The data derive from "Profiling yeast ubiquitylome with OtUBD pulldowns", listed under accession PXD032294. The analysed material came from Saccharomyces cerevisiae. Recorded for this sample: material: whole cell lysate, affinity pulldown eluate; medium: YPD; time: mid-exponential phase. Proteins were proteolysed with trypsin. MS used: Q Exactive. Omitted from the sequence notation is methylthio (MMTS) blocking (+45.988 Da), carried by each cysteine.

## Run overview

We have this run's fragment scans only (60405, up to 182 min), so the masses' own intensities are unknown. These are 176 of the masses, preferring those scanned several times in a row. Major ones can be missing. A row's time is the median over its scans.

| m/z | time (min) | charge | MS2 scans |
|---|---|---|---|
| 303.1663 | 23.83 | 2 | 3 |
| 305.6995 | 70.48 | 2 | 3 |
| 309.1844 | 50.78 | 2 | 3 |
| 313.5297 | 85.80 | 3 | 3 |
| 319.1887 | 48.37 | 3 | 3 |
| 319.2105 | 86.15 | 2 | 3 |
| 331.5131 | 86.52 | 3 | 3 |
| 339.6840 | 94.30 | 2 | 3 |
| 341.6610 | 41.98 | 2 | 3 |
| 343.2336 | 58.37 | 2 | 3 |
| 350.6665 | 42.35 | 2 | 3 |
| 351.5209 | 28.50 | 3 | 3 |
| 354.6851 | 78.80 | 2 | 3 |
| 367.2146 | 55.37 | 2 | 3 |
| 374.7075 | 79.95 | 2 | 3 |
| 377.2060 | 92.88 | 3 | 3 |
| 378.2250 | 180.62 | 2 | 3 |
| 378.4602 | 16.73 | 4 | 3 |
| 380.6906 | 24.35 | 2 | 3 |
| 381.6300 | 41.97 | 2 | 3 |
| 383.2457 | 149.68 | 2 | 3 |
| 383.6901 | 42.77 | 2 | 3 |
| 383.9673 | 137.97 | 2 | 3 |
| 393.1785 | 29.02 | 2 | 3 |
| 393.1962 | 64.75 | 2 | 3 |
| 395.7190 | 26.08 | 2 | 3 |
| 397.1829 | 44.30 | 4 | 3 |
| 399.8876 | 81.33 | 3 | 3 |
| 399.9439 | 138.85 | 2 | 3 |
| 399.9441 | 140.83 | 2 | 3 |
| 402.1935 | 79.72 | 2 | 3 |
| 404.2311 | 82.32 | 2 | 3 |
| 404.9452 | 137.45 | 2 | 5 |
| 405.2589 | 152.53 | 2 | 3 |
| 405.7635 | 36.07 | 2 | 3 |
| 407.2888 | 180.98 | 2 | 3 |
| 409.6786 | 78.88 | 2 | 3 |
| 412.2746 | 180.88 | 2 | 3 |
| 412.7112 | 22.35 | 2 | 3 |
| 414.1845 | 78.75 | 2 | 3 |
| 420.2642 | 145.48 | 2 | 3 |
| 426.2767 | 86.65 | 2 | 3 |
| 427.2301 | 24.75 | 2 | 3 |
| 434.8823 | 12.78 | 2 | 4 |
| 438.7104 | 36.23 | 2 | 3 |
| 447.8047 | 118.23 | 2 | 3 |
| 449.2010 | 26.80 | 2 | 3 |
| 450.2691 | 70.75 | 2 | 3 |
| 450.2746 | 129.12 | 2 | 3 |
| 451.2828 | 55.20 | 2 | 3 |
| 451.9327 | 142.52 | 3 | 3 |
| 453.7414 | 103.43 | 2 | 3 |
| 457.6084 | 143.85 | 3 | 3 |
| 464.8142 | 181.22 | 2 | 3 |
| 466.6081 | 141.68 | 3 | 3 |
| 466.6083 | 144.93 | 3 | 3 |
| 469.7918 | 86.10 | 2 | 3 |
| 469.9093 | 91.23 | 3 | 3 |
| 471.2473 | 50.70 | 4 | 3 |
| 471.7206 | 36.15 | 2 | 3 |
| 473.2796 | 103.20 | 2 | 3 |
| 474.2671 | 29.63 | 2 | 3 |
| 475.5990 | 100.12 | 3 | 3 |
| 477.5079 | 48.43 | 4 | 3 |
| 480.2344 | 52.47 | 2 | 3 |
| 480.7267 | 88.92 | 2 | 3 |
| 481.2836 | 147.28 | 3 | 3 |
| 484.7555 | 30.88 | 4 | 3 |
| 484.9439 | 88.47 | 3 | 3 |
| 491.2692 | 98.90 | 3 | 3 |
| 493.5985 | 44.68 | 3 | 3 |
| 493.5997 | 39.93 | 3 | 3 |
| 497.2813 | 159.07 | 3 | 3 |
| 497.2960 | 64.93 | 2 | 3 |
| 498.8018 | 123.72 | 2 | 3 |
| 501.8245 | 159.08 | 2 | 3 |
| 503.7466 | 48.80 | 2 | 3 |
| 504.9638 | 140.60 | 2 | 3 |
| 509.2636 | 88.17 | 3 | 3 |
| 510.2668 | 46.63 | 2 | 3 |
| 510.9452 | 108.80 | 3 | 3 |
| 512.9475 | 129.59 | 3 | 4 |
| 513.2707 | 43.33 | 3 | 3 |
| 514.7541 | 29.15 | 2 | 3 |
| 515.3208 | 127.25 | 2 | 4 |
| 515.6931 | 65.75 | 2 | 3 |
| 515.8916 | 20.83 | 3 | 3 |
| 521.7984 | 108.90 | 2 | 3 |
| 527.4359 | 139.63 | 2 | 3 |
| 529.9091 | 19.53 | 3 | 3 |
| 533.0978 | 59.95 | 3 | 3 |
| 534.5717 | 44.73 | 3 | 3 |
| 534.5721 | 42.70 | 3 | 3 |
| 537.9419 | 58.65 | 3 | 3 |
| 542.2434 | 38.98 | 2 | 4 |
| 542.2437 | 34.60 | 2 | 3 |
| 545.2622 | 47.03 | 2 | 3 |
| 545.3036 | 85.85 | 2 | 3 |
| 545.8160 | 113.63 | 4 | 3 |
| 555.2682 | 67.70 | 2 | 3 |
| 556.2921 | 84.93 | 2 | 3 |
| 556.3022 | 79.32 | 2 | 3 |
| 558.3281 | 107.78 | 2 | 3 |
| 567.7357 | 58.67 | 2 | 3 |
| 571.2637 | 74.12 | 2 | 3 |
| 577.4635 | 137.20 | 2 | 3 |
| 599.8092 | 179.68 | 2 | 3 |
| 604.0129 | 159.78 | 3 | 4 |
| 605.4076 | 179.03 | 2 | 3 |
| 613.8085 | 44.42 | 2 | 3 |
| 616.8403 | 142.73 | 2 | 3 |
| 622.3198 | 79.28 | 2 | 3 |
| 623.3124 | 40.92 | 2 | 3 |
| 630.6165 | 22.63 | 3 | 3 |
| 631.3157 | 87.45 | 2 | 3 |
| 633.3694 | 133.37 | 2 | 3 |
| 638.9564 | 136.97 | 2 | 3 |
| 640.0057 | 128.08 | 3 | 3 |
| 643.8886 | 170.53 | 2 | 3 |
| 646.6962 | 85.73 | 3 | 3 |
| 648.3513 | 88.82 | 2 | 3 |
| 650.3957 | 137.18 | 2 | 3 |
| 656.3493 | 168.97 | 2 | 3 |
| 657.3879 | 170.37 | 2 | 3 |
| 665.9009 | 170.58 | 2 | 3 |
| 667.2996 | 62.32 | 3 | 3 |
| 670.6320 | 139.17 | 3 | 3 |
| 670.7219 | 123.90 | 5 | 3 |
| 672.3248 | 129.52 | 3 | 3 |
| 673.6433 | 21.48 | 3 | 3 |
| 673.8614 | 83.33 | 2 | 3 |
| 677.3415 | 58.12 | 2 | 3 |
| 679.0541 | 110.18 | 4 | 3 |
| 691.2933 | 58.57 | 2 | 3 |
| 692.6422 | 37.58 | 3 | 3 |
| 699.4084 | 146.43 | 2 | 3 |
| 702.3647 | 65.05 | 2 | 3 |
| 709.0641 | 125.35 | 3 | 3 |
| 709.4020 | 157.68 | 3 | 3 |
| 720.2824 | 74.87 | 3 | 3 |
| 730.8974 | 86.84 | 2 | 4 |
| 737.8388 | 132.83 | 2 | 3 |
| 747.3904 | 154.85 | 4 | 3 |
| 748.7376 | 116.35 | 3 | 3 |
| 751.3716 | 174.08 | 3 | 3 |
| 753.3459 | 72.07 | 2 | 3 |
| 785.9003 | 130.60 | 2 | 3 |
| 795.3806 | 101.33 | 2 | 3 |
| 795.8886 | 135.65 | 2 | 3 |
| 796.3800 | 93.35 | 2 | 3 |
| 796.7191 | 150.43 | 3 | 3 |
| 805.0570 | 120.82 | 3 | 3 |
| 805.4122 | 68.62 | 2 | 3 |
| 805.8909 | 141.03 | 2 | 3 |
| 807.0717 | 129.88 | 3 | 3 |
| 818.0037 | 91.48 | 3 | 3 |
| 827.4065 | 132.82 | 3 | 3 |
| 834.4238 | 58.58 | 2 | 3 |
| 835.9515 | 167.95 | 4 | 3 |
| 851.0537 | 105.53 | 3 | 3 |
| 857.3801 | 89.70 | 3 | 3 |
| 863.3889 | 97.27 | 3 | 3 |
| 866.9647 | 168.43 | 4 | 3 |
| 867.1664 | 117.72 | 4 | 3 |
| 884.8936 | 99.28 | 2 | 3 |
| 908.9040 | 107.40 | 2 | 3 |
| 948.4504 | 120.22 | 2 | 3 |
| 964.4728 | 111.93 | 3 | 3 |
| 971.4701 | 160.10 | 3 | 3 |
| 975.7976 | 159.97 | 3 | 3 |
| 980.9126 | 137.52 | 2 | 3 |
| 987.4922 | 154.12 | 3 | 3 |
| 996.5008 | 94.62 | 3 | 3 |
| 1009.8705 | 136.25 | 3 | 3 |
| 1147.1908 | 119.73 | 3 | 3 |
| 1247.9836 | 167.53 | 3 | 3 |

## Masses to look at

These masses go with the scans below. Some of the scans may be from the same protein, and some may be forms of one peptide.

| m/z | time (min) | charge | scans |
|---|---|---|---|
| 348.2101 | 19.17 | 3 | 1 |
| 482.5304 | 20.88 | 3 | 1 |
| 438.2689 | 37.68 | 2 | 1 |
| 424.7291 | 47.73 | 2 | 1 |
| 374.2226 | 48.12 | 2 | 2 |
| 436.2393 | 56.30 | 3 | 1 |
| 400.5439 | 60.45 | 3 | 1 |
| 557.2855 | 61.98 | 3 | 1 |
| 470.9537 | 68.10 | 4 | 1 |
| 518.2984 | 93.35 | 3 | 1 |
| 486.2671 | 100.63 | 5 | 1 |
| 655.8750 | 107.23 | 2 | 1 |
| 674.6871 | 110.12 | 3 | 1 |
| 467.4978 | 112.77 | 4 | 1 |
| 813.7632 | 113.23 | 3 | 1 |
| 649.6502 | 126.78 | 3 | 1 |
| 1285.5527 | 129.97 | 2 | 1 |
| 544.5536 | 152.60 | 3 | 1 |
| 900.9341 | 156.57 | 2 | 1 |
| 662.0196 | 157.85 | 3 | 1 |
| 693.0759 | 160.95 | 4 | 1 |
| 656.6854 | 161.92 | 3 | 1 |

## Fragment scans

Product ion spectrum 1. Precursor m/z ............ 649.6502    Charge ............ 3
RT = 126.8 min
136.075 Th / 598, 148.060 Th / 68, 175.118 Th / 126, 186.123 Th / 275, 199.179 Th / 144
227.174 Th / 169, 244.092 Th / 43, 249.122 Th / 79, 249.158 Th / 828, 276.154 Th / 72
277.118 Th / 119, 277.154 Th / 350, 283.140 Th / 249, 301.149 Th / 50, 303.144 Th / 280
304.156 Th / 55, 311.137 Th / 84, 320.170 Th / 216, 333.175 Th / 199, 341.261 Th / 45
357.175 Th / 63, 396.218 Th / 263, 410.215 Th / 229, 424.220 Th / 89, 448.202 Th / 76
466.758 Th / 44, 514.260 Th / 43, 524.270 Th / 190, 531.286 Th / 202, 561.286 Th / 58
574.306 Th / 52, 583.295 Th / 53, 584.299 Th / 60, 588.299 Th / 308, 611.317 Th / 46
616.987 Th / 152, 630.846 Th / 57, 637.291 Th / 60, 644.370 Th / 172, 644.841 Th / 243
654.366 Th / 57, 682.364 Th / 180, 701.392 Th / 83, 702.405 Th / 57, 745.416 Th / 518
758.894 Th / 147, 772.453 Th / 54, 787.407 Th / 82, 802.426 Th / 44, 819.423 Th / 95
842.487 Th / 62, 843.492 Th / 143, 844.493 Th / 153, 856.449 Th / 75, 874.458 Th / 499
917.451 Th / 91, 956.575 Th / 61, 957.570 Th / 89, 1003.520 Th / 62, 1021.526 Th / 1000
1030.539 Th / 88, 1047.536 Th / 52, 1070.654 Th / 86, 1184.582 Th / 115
Top hit: YRPPS(ph)VHLDQLLDGKE, fairly confident
Protein: Chitin synthase 3 complex protein CSI2 (CSI2, Q08054)
Fragment ions:
136.075	imm(Y)
148.060	y1
276.154	y2
301.149	internal DGK
303.144	b2-NH3
320.170	b2
333.175	y3
357.175	internal LDQ
410.215	b7-H3PO4++
448.202	y4
466.758	b8-H3PO4++
524.270	b9-H3PO4++
561.286	y5
583.295	b5-H3PO4
584.299	y10++
588.299	b10-H3PO4++
616.987	prec-H3PO4+++
637.291	b10++
644.841	b11-H3PO4++
682.364	b6-H3PO4
758.894	b13-H3PO4++
787.407	b14-H3PO4++
802.426	y7
819.423	b7-H3PO4
917.451	y8
1030.539	y9
1047.536	b9-H3PO4

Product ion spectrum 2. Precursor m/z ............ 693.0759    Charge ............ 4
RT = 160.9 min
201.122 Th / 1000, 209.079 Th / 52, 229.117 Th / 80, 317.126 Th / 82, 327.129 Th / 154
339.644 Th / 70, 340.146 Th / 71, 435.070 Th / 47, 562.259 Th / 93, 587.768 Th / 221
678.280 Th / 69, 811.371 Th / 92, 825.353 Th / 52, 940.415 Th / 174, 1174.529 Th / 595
Top hit: DIPNDVHDFIGQMLPHEYYFYR, tentative
Protein: Post-transcriptional regulator MKT1 (MKT1, P40850), if the peptide is right
Fragment ions:
201.122	a2
229.117	b2
317.126	internal GQM
327.129	internal PND
587.768	y8++
678.280	internal PNDVHD
811.371	y5
940.415	y6
1174.529	y8

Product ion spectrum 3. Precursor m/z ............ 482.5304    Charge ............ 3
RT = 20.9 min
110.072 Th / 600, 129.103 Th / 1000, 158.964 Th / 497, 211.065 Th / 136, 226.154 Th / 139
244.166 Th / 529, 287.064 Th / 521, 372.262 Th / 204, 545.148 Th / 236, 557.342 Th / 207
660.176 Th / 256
Top hit: HCEEDNDGQKPK, confident
Protein: Myo-inositol transporter 2 (ITR2, P30606)
Fragment ions:
110.072	imm(H)
129.103	y1-H2O
226.154	y2-H2O
244.166	y2
287.064	b2
372.262	y3
545.148	b4
557.342	y5
660.176	b5

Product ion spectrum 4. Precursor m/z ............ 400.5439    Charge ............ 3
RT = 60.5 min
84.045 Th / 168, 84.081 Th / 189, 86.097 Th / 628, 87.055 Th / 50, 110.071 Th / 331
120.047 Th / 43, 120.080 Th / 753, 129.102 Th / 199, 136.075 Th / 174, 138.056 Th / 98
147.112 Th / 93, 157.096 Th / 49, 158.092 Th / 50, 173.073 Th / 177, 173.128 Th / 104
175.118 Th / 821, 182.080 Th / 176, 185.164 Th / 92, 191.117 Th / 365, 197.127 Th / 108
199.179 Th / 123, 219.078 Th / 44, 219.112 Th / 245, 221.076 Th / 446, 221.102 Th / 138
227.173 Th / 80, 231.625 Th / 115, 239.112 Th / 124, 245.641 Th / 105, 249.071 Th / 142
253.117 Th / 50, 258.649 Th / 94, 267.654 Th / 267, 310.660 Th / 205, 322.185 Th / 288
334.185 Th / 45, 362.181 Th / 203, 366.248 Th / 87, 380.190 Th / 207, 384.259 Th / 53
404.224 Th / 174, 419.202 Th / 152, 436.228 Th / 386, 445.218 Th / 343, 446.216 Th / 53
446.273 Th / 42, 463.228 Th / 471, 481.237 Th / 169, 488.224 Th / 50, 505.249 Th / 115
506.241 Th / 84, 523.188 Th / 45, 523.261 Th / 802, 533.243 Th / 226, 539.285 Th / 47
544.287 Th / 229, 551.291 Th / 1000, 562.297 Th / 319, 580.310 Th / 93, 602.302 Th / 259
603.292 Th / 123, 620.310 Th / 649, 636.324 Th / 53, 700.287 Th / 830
Top hit: ELHTVPSNFR, confident
Protein: Myo-inositol transporter 2 (ITR2, P30606)
Fragment ions:
84.045	imm(E-H2O)
86.097	imm(L/I)
87.055	imm(N)
110.071	imm(H)
120.080	imm(F)
158.092	y1-NH3
175.118	y1
197.127	internal VP
221.102	internal HT-H2O
239.112	internal HT
310.660	y5++
322.185	y2
362.181	b3-H2O
380.190	b3
419.202	y3-NH3
436.228	y3
463.228	b4-H2O
481.237	b4
505.249	y4-H2O
523.261	y4
562.297	b5-H2O
580.310	b5
602.302	y5-H2O
603.292	y5-NH3
620.310	y5

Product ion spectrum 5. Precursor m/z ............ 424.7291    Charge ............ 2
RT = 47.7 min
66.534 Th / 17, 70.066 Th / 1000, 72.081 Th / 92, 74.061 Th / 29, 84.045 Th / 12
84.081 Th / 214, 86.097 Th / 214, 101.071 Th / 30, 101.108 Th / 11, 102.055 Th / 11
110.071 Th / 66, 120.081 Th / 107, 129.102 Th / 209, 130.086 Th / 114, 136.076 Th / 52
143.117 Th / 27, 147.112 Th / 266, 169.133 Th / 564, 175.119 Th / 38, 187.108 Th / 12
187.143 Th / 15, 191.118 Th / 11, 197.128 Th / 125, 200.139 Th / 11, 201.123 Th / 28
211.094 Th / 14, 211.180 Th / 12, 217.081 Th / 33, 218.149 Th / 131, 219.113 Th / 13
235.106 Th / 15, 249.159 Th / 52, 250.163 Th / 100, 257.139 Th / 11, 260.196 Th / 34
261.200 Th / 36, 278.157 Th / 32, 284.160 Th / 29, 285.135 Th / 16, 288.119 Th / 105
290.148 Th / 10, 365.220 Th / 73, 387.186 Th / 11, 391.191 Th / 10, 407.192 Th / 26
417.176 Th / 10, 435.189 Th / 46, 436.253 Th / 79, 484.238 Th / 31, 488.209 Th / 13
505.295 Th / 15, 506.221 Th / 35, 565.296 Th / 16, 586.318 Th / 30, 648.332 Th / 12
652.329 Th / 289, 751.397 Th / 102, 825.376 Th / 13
Top hit: PVSEAFAK, confident
Protein: Putative proline--tRNA ligase YHR020W (YHR020W, P38708)
Fragment ions:
70.066	imm(P)
72.081	imm(V)
84.045	imm(E-H2O)
84.081	imm(K-NH3)
101.108	imm(K)
102.055	imm(E)
120.081	imm(F)
129.102	y1-H2O
130.086	y1-NH3
147.112	y1
169.133	a2
187.108	internal VS
191.118	internal AF-CO
197.128	b2
200.139	y2-H2O
201.123	y2-NH3
217.081	internal SE
218.149	y2
219.113	internal AF
284.160	b3
288.119	internal SEA
290.148	internal AFA
365.220	y3
387.186	internal VSEA
435.189	internal SEAF
436.253	y4
484.238	b5
565.296	y5
652.329	y6
751.397	y7

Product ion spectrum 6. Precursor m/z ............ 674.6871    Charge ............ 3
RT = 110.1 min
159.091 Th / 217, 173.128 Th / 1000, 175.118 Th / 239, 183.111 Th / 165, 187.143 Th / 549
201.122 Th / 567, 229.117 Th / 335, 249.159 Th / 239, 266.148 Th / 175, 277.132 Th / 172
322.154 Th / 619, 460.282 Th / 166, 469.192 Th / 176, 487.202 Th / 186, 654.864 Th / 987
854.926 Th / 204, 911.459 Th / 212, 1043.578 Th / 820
Top hit: LDEEVQPPAPSALSQATLR, fairly confident
Protein: Post-transcriptional regulator MKT1 (MKT1, P40850)
Fragment ions:
175.118	y1
201.122	a2
229.117	b2
266.148	internal PPA
460.282	y4
469.192	b4-H2O
487.202	b4
654.864	y13++
1043.578	y10

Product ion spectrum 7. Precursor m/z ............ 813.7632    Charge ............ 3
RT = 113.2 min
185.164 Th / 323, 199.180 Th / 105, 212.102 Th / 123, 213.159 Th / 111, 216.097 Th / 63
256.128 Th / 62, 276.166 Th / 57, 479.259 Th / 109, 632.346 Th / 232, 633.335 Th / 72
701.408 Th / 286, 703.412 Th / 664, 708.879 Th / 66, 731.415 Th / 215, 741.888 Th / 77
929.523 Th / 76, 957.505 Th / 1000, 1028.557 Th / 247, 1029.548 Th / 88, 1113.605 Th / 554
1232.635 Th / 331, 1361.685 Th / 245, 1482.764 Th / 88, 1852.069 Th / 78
Top hit: VLEKEKDHVEGFAPEVAWVTR, fairly confident
Protein: Putative proline--tRNA ligase YHR020W (YHR020W, P38708)
Fragment ions:
185.164	a2
213.159	b2
276.166	y2
479.259	y8++
632.346	y5
731.415	y6
741.888	b13++
957.505	y8
1028.557	y9
1232.635	y11
1361.685	y12
1482.764	b13

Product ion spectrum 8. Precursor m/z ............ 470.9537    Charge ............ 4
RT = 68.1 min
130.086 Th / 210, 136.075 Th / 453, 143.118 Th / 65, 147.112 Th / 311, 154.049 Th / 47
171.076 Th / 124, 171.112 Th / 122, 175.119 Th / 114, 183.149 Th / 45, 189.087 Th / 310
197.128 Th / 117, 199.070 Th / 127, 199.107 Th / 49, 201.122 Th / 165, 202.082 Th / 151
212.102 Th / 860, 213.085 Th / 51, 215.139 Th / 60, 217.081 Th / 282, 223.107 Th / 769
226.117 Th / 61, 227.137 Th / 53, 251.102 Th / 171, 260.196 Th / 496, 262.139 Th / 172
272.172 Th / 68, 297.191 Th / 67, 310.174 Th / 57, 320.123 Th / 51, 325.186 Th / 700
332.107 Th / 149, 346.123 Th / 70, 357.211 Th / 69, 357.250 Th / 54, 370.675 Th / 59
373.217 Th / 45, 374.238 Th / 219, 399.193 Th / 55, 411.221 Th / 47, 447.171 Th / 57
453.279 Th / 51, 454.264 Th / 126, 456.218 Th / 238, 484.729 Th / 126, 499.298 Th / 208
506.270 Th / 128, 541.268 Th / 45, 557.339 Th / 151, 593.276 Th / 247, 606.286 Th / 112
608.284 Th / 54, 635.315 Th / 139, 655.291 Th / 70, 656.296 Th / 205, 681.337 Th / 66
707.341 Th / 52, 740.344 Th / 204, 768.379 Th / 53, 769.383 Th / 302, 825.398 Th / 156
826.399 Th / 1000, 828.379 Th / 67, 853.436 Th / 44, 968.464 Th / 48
Top hit: SYSEETSEDIFHGHDK, confident
Protein: COPII coat assembly protein SEC16 (SEC16, P48415)
Fragment ions:
130.086	y1-NH3
136.075	imm(Y)
147.112	y1
223.107	a2
251.102	b2
262.139	y2
320.123	b3-H2O
332.107	internal SED
346.123	internal SEE
370.675	y6++
399.193	y3
447.171	internal SEET
456.218	y4
484.729	y8++
593.276	y5
740.344	y6
853.436	y7

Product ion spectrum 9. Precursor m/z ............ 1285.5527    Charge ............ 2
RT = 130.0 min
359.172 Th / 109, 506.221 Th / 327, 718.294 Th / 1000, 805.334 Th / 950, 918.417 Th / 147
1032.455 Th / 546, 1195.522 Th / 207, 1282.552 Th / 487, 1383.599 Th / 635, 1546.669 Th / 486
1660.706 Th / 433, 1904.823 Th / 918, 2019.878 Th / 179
Top hit: FTDSTNPFNYTSYNLSPDSEDR, confident
Protein: Chitin synthase 3 complex protein CSI2 (CSI2, Q08054)
Fragment ions:
359.172	internal NPF
506.221	y4
718.294	y6
805.334	y7
918.417	y8
1032.455	y9
1195.522	y10
1282.552	y11
1383.599	y12
1546.669	y13
1660.706	y14
1904.823	y16

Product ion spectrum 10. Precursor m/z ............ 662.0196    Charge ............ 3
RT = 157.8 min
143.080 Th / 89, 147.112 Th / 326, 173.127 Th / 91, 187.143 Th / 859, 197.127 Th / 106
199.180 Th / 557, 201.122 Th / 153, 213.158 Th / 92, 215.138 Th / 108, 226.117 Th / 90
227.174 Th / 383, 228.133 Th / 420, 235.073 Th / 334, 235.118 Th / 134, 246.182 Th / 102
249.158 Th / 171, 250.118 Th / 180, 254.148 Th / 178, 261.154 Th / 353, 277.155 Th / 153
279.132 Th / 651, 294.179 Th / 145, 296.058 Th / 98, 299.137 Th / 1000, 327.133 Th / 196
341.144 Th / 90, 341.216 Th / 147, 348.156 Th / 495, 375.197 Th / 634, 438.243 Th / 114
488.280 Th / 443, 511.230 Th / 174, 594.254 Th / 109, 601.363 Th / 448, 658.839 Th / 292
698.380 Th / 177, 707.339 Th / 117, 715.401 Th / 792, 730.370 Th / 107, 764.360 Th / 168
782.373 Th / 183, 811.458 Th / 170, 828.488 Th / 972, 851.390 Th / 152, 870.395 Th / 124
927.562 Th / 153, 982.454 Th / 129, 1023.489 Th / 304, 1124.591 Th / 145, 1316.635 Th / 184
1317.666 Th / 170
Top hit: M(ox)SLYTLGSTSVLNLLNNK, confident
Protein: Chitin synthase 3 complex protein CSI2 (CSI2, Q08054)
Fragment ions:
147.112	y1
173.127	internal SL-CO
187.143	internal TL-CO
197.127	internal TL-H2O
199.180	internal LL-CO
201.122	internal SL
213.158	internal VL
215.138	internal TL
227.174	internal LL
228.133	internal LN
235.073	b2
249.158	internal LY-CO
261.154	y2
277.155	internal LY
341.216	internal LNL
348.156	b3
375.197	y3
488.280	y4
594.254	b5-H2O
601.363	y5
698.380	y6-NH3
707.339	b6-H2O
715.401	y6
764.360	b7-H2O
782.373	b7
811.458	y7-NH3
828.488	y7
851.390	b8-H2O
927.562	y8

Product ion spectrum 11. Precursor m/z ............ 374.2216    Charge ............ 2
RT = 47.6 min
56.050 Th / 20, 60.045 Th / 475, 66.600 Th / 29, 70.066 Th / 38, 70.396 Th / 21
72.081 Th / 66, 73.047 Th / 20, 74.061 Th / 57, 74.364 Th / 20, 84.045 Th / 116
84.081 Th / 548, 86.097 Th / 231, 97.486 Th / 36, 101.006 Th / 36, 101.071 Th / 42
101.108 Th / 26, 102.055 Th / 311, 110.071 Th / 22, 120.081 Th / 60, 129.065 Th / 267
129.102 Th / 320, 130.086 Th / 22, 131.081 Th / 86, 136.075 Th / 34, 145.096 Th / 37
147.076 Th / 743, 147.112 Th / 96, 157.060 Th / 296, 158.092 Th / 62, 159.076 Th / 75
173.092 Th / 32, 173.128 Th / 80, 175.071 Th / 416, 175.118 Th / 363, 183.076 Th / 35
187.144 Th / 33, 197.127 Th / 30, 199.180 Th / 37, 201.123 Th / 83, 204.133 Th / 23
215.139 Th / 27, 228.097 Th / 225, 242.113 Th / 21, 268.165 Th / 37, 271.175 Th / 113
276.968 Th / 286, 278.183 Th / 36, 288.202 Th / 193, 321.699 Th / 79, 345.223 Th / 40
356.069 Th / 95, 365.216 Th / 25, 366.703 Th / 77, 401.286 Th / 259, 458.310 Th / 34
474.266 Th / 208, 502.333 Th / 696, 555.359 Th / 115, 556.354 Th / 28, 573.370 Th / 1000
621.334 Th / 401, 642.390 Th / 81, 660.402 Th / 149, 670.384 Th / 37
Top hit: SSATLLR, confident
Protein: Peptidyl-tRNA hydrolase 2 (PTH2, P34222)
Fragment ions:
60.045	a1
74.061	imm(T)
86.097	imm(L/I)
131.081	internal SA-CO
145.096	internal AT-CO
147.076	a2
157.060	b2-H2O
158.092	y1-NH3
159.076	internal SA
173.092	internal AT
175.071	b2
175.118	y1
187.144	internal TL-CO
197.127	internal TL-H2O
215.139	internal TL
228.097	b3-H2O
271.175	y2-NH3
278.183	y5-H2O++
288.202	y2
321.699	y6-H2O++
365.216	prec-H2O++
401.286	y3
502.333	y4
555.359	y5-H2O
573.370	y5
642.390	y6-H2O
660.402	y6

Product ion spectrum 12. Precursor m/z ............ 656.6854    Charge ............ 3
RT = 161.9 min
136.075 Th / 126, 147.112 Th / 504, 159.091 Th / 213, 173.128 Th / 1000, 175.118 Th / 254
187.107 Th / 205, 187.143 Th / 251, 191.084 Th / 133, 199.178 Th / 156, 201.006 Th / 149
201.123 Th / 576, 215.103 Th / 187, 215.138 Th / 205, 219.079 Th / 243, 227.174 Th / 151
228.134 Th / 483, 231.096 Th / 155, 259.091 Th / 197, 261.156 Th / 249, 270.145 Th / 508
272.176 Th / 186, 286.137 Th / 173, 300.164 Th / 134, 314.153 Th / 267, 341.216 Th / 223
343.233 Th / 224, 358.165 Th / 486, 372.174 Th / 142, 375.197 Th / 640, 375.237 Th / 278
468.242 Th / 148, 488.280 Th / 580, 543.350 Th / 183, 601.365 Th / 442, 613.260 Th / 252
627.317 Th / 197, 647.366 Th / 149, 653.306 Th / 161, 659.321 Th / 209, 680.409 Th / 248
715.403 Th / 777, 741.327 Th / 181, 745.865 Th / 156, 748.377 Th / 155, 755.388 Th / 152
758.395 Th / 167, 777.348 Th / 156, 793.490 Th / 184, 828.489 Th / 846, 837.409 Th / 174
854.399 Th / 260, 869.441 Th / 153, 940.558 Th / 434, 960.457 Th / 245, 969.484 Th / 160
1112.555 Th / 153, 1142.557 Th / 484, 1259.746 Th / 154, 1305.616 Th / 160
Against scan 10, this peptide measures about 16.00 Da lighter. Shared peaks include scan 10's y1, y2, y3, y4, y5, y6 and y7.
Top hit: MSLYTLGSTSVLNLLNNK, fairly confident
Protein: Chitin synthase 3 complex protein CSI2 (CSI2, Q08054)
Fragment ions:
136.075	imm(Y)
147.112	y1
191.084	a2
219.079	b2
261.156	y2
314.153	b3-H2O
341.216	internal LNL
375.197	y3
488.280	y4
601.365	y5
715.403	y6
828.489	y7

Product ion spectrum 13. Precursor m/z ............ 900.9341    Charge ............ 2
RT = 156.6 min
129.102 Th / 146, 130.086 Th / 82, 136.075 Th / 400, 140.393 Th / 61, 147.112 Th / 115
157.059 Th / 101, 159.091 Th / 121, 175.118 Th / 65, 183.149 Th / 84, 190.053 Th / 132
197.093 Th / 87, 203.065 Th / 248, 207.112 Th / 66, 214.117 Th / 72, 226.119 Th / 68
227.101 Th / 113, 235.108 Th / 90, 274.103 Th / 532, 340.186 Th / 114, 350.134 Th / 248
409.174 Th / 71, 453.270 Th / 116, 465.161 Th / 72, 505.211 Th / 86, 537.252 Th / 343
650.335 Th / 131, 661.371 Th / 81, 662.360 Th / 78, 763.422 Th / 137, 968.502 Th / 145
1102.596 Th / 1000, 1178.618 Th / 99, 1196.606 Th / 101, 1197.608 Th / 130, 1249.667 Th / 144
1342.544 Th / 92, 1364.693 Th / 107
Top hit: SDAYDFPLEIISESSK, confident
Protein: COPII coat assembly protein SEC16 (SEC16, P48415)
Fragment ions:
129.102	y1-H2O
130.086	y1-NH3
136.075	imm(Y)
147.112	y1
203.065	b2
207.112	internal AY-CO
235.108	internal AY
274.103	b3
340.186	internal PLE
350.134	internal DAY
453.270	internal PLEI
465.161	internal DAYD
537.252	y5
650.335	y6
763.422	y7
1102.596	y10
1249.667	y11
1364.693	y12

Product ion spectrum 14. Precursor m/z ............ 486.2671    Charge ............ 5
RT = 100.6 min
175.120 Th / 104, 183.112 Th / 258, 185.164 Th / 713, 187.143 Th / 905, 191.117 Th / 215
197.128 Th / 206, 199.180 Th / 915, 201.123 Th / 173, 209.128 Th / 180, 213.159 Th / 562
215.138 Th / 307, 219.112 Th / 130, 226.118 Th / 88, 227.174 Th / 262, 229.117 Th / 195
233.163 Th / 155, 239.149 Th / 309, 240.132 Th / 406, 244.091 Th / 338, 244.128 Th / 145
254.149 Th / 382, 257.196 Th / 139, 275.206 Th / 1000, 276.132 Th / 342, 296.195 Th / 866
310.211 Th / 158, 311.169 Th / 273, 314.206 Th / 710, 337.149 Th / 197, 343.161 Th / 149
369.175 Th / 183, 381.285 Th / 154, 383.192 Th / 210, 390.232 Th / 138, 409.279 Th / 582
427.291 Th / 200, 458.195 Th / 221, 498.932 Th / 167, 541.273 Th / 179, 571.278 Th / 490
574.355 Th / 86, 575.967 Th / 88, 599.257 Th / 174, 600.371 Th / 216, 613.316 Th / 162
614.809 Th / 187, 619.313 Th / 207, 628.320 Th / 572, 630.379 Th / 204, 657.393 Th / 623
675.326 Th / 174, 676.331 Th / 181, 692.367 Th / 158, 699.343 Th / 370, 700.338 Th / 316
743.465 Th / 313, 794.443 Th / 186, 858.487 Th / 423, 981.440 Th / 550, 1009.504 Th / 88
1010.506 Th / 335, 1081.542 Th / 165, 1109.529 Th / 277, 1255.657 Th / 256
Top hit: VLTLFQVDQKPSNYHGPIDKK, confident
Protein: Post-transcriptional regulator MKT1 (MKT1, P40850)
Fragment ions:
185.164	a2
213.159	b2
257.196	y2-H2O
275.206	y2
296.195	b3-H2O
314.206	b3
343.161	internal QVD
383.192	internal GPID
390.232	y3
409.279	b4-H2O
427.291	b4
571.278	y10-NH3++
574.355	b5
575.967	y15+++
599.257	internal PSNYH
600.371	y5
619.313	y11-H2O++
628.320	y11++
657.393	y6
692.367	y12++
794.443	y7
1255.657	y11

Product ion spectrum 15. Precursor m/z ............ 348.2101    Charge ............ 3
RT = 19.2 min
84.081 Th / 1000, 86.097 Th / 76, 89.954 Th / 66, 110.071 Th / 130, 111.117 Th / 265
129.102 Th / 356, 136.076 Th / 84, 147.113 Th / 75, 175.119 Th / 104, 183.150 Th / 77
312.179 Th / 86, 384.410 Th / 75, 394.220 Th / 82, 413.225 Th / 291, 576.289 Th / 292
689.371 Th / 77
Top hit: KKPLYTHR, confident
Protein: Serine/threonine-protein kinase SCH9 (SCH9, P11792)
Fragment ions:
84.081	imm(K-NH3)
86.097	imm(L/I)
110.071	imm(H)
129.102	b2++
136.076	imm(Y)
175.119	y1
312.179	y2
413.225	y3
576.289	y4
689.371	y5

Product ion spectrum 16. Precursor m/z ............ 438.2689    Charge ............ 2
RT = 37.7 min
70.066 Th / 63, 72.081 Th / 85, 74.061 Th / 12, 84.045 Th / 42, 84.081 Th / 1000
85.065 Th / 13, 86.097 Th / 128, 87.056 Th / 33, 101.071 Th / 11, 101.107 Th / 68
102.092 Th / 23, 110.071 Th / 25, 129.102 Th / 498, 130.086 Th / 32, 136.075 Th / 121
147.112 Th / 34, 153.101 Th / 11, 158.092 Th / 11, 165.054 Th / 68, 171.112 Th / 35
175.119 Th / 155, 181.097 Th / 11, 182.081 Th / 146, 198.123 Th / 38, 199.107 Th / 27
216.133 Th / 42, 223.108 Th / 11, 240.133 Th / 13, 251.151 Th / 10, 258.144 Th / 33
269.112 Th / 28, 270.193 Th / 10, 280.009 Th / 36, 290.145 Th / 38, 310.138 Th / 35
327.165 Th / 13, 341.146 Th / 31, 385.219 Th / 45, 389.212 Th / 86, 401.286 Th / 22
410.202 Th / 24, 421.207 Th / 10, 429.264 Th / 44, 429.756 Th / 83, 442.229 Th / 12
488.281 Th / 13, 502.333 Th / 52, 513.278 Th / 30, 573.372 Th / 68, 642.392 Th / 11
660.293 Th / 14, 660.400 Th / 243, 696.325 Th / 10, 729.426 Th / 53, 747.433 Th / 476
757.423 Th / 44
Relative to scan 11, this peptide measures about 128.09 Da heavier. The peaks in common include scan 11's y1, y3, y4, y5 and y6.
Top hit: KSSATLLR, confident
Protein: Peptidyl-tRNA hydrolase 2 (PTH2, P34222)
Fragment ions:
74.061	imm(T)
84.081	imm(K-NH3)
86.097	imm(L/I)
101.107	a1
158.092	y1-NH3
175.119	y1
198.123	b2-H2O
199.107	b2-NH3
216.133	b2
270.193	y2-H2O
401.286	y3
429.264	prec-H2O++
429.756	prec-NH3++
502.333	y4
573.372	y5
642.392	y6-H2O
660.400	y6
729.426	y7-H2O
747.433	y7

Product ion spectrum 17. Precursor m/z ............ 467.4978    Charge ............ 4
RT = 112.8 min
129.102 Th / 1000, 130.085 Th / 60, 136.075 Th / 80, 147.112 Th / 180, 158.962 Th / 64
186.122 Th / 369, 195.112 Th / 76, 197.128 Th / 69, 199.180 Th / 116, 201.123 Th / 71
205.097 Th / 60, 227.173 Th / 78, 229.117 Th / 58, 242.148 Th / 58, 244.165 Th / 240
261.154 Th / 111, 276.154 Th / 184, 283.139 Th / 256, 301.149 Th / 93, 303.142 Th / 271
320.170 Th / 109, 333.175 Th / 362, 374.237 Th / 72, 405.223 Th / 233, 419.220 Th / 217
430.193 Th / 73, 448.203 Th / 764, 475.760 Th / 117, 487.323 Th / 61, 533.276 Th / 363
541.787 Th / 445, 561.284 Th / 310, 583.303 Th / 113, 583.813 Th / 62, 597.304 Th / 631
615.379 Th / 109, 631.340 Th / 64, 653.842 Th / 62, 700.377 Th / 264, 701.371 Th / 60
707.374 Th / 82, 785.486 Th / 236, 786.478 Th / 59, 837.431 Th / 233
Compared with scan 1, the neutral mass is about 79.97 Da lighter. Shared peaks include that scan's b2, y2, y3, y4 and y5. Moved by the same mass, divided by the ion's charge: scan 1's b10++ to 597.304.
Top hit: YRPPSVHLDQLLDGKE, confident
Protein: Chitin synthase 3 complex protein CSI2 (CSI2, Q08054)
Fragment ions:
136.075	imm(Y)
186.122	internal GK
195.112	internal PP
199.180	internal LL-CO
201.123	internal LD-CO
227.173	internal LL
229.117	internal LD
242.148	internal QL
276.154	y2
301.149	internal DGK
303.142	b2-NH3
320.170	b2
333.175	y3
419.220	b7++
430.193	y4-H2O
448.203	y4
475.760	b8++
533.276	b9++
561.284	y5
597.304	b10++
653.842	b11++
700.377	b6
837.431	b7
Likely interfering peptide: FGIQLLNK (2+), giving y1 147.112, b2 205.097, y2 261.154, y3 374.237, y4 487.323, y5 615.379, y7 785.486

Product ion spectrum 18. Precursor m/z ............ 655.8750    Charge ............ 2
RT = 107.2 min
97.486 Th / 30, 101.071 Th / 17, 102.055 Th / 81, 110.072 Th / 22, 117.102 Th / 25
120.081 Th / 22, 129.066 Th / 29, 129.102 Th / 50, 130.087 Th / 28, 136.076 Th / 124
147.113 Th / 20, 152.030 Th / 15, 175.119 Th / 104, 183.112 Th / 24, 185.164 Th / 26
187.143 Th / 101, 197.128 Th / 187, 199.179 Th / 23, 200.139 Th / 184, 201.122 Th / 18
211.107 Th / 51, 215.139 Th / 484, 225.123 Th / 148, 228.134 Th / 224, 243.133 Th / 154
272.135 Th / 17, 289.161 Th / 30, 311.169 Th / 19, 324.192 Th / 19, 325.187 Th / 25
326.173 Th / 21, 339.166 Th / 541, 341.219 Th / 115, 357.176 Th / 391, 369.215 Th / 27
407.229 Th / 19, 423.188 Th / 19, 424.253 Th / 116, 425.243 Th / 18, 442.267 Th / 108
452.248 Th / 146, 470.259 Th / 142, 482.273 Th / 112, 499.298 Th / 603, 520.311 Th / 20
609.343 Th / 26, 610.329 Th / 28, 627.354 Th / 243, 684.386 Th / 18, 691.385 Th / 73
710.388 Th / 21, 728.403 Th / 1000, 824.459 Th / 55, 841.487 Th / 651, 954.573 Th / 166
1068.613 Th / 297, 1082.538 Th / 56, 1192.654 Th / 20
Top hit: EINLLTQPINR, confident
Protein: Post-transcriptional regulator MKT1 (MKT1, P40850)
Fragment ions:
101.071	imm(Q)
102.055	a1
175.119	y1
200.139	internal IN-CO
215.139	a2
225.123	b2-H2O
228.134	internal IN
243.133	b2
272.135	y2-NH3
289.161	y2
325.187	internal PIN
339.166	b3-H2O
341.219	internal INL
357.176	b3
442.267	a4
452.248	b4-H2O
470.259	b4
482.273	y4-NH3
499.298	y4
610.329	y5-NH3
627.354	y5
684.386	b6
710.388	y6-H2O
728.403	y6
824.459	y7-NH3
841.487	y7
954.573	y8
1068.613	y9

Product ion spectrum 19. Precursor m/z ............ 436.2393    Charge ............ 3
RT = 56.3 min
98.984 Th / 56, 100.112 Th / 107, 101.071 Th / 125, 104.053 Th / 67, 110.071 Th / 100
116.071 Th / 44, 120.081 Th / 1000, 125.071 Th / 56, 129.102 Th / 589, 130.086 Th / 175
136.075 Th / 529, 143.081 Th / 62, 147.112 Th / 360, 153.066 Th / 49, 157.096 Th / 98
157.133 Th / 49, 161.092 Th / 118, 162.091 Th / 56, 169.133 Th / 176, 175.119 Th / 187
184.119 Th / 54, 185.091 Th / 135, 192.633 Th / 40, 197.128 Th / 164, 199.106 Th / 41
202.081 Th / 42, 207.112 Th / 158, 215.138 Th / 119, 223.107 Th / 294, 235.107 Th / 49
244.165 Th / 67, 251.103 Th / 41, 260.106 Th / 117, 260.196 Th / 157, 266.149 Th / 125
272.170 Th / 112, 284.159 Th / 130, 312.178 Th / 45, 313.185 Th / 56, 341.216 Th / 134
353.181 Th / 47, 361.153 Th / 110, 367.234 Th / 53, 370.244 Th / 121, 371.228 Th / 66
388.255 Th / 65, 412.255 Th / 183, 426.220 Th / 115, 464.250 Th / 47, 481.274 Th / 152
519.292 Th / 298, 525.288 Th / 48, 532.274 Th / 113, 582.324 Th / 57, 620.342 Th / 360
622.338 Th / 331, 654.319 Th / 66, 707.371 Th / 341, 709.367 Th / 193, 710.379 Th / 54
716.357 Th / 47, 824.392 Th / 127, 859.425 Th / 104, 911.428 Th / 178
Top hit: KSPVSTSTMQIK, confident
Protein: Myo-inositol transporter 2 (ITR2, P30606)
Fragment ions:
101.071	imm(Q)
104.053	imm(M)
129.102	y1-H2O
130.086	y1-NH3
147.112	y1
157.096	b3++
199.106	b2-NH3
260.196	y2
266.149	internal SPV-H2O
284.159	internal SPV
313.185	b3
361.153	internal TMQ
370.244	y3-H2O
371.228	y3-NH3
388.255	y3
412.255	b4
481.274	b5-H2O
519.292	y4
582.324	b6-H2O
620.342	y5
707.371	y6

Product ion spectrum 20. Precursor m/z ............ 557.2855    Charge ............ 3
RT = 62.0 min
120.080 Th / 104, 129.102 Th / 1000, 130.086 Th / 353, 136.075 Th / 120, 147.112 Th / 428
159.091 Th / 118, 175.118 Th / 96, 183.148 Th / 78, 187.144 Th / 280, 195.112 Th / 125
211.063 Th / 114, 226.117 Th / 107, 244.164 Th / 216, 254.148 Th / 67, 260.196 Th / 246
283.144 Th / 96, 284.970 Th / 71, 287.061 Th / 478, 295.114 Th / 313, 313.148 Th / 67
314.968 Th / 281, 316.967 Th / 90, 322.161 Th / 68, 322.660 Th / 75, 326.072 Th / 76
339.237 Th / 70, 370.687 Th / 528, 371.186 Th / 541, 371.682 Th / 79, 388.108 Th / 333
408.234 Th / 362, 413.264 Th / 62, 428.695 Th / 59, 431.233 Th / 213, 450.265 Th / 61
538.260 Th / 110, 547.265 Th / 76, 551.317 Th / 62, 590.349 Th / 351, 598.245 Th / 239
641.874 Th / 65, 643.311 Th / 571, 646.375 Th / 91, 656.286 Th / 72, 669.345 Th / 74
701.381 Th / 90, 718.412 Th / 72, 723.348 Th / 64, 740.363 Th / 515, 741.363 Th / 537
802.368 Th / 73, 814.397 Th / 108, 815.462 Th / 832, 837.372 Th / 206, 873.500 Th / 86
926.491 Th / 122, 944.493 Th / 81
Top hit: unidentified

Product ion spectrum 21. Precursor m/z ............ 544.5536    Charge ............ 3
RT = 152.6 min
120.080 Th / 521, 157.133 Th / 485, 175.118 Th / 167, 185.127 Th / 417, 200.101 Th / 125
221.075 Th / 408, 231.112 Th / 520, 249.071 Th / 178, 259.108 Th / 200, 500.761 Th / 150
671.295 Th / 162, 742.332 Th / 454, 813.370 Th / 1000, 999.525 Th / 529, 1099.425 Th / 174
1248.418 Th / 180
Top hit: IAAQCCHAALSCFR, confident
Protein: Peptidyl-tRNA hydrolase 2 (PTH2, P34222)
Fragment ions:
120.080	imm(F)
157.133	a2
175.118	y1
185.127	b2
200.101	internal AQ
671.295	y5
742.332	y6
813.370	y7
1099.425	y9
1248.418	y10

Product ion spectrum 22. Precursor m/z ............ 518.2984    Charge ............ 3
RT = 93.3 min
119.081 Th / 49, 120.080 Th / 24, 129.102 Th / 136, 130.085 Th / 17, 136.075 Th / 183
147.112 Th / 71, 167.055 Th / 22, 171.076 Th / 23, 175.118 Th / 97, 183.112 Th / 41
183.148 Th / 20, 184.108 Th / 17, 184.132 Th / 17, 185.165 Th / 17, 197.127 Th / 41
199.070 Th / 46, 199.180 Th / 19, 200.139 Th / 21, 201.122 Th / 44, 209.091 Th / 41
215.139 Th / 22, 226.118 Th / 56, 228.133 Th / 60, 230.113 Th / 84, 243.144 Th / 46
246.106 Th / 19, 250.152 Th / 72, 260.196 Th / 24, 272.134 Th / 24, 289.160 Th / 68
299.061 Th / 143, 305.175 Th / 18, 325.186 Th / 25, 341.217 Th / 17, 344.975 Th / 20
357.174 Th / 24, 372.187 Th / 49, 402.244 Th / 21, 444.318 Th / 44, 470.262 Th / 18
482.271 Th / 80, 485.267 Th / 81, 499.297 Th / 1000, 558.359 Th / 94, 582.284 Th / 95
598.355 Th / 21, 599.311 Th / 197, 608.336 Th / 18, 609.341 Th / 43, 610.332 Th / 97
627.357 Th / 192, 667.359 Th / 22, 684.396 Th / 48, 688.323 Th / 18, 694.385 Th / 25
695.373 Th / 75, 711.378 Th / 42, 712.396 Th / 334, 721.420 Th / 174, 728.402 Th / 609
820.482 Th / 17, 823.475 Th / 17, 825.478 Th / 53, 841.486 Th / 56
Against scan 18, the neutral mass is about 242.14 Da heavier. Shared peaks include scan 18's y1, y2, y4, y5, y6 and y7. Moved by the same mass: that scan's b2 to 485.267 (b4 here), b3 to 599.311 (b5 here), b4 to 712.396 (b6 here).
Top hit: NKEINLLTQPINR, confident
Protein: Post-transcriptional regulator MKT1 (MKT1, P40850)
Fragment ions:
175.118	y1
197.127	internal LT-H2O
200.139	internal IN-CO
215.139	internal LT
226.118	b2-NH3
228.133	internal IN
230.113	internal TQ
243.144	b2
250.152	y4++
272.134	y2-NH3
289.160	y2
325.186	internal PIN
341.217	internal INL
357.174	internal EIN
372.187	b3
402.244	y3
470.262	internal EINL
482.271	y4-NH3
485.267	b4
499.297	y4
582.284	b5-NH3
599.311	b5
610.332	y5-NH3
627.357	y5
684.396	a6
694.385	b6-H2O
695.373	b6-NH3
711.378	y6-NH3
712.396	b6
728.402	y6
823.475	y7-H2O
825.478	b7
841.486	y7

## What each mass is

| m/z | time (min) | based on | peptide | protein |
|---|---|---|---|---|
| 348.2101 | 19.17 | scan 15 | KKPLYTHR | SCH9 |
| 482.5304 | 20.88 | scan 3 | HCEEDNDGQKPK | ITR2 |
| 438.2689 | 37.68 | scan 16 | KSSATLLR | PTH2 |
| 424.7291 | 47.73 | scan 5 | PVSEAFAK | YHR020W |
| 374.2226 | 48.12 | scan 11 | SSATLLR | PTH2 |
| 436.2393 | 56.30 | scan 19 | KSPVSTSTMQIK | ITR2 |
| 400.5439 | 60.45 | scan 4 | ELHTVPSNFR | ITR2 |
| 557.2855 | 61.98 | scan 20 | not assigned | - |
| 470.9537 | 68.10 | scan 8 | SYSEETSEDIFHGHDK | SEC16 |
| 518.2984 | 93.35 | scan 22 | NKEINLLTQPINR | MKT1 |
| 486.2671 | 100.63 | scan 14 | VLTLFQVDQKPSNYHGPIDKK | MKT1 |
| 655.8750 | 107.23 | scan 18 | EINLLTQPINR | MKT1 |
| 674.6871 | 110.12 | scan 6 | LDEEVQPPAPSALSQATLR | MKT1 |
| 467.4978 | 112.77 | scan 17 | YRPPSVHLDQLLDGKE | CSI2 |
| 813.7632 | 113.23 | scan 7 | VLEKEKDHVEGFAPEVAWVTR | YHR020W |
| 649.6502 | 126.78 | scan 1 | YRPPS(ph)VHLDQLLDGKE | CSI2 |
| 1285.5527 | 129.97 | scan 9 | FTDSTNPFNYTSYNLSPDSEDR | CSI2 |
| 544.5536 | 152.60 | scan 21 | IAAQCCHAALSCFR | PTH2 |
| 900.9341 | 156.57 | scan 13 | SDAYDFPLEIISESSK | SEC16 |
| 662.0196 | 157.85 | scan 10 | M(ox)SLYTLGSTSVLNLLNNK | CSI2 |
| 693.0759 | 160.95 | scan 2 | DIPNDVHDFIGQMLPHEYYFYR (uncertain) | MKT1, if the peptide is right |
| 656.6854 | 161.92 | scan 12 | MSLYTLGSTSVLNLLNNK | CSI2 |

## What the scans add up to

- Scans 1, 9, 10, 12 and 17: 3 peptides of Chitin synthase 3 complex protein CSI2 (CSI2, Q08054). These scans cover residues 216-233, 290-311 and 326-341 of its 341 residues.
- Scans 3, 4 and 19: 3 peptides of Myo-inositol transporter 2 (ITR2, P30606). These scans cover residues 49-72 and 350-359 of its 609 residues.
- Scans 5 and 7: 2 peptides of Putative proline--tRNA ligase YHR020W (YHR020W, P38708). These scans cover residues 2-9 and 257-277 of its 688 residues.
- Scans 6, 14, 18 and 22: 4 peptides of Post-transcriptional regulator MKT1 (MKT1, P40850). These scans cover residues 465-477, 630-648 and 663-683 of its 830 residues. Scan 2 may belong here too.
- Scans 8 and 13: 2 peptides of COPII coat assembly protein SEC16 (SEC16, P48415). These scans cover residues 368-383 and 629-644 of its 2195 residues.
- Scans 11, 16 and 21: 3 peptides of Peptidyl-tRNA hydrolase 2 (PTH2, P34222). These scans cover residues 39-46 and 105-118 of its 208 residues.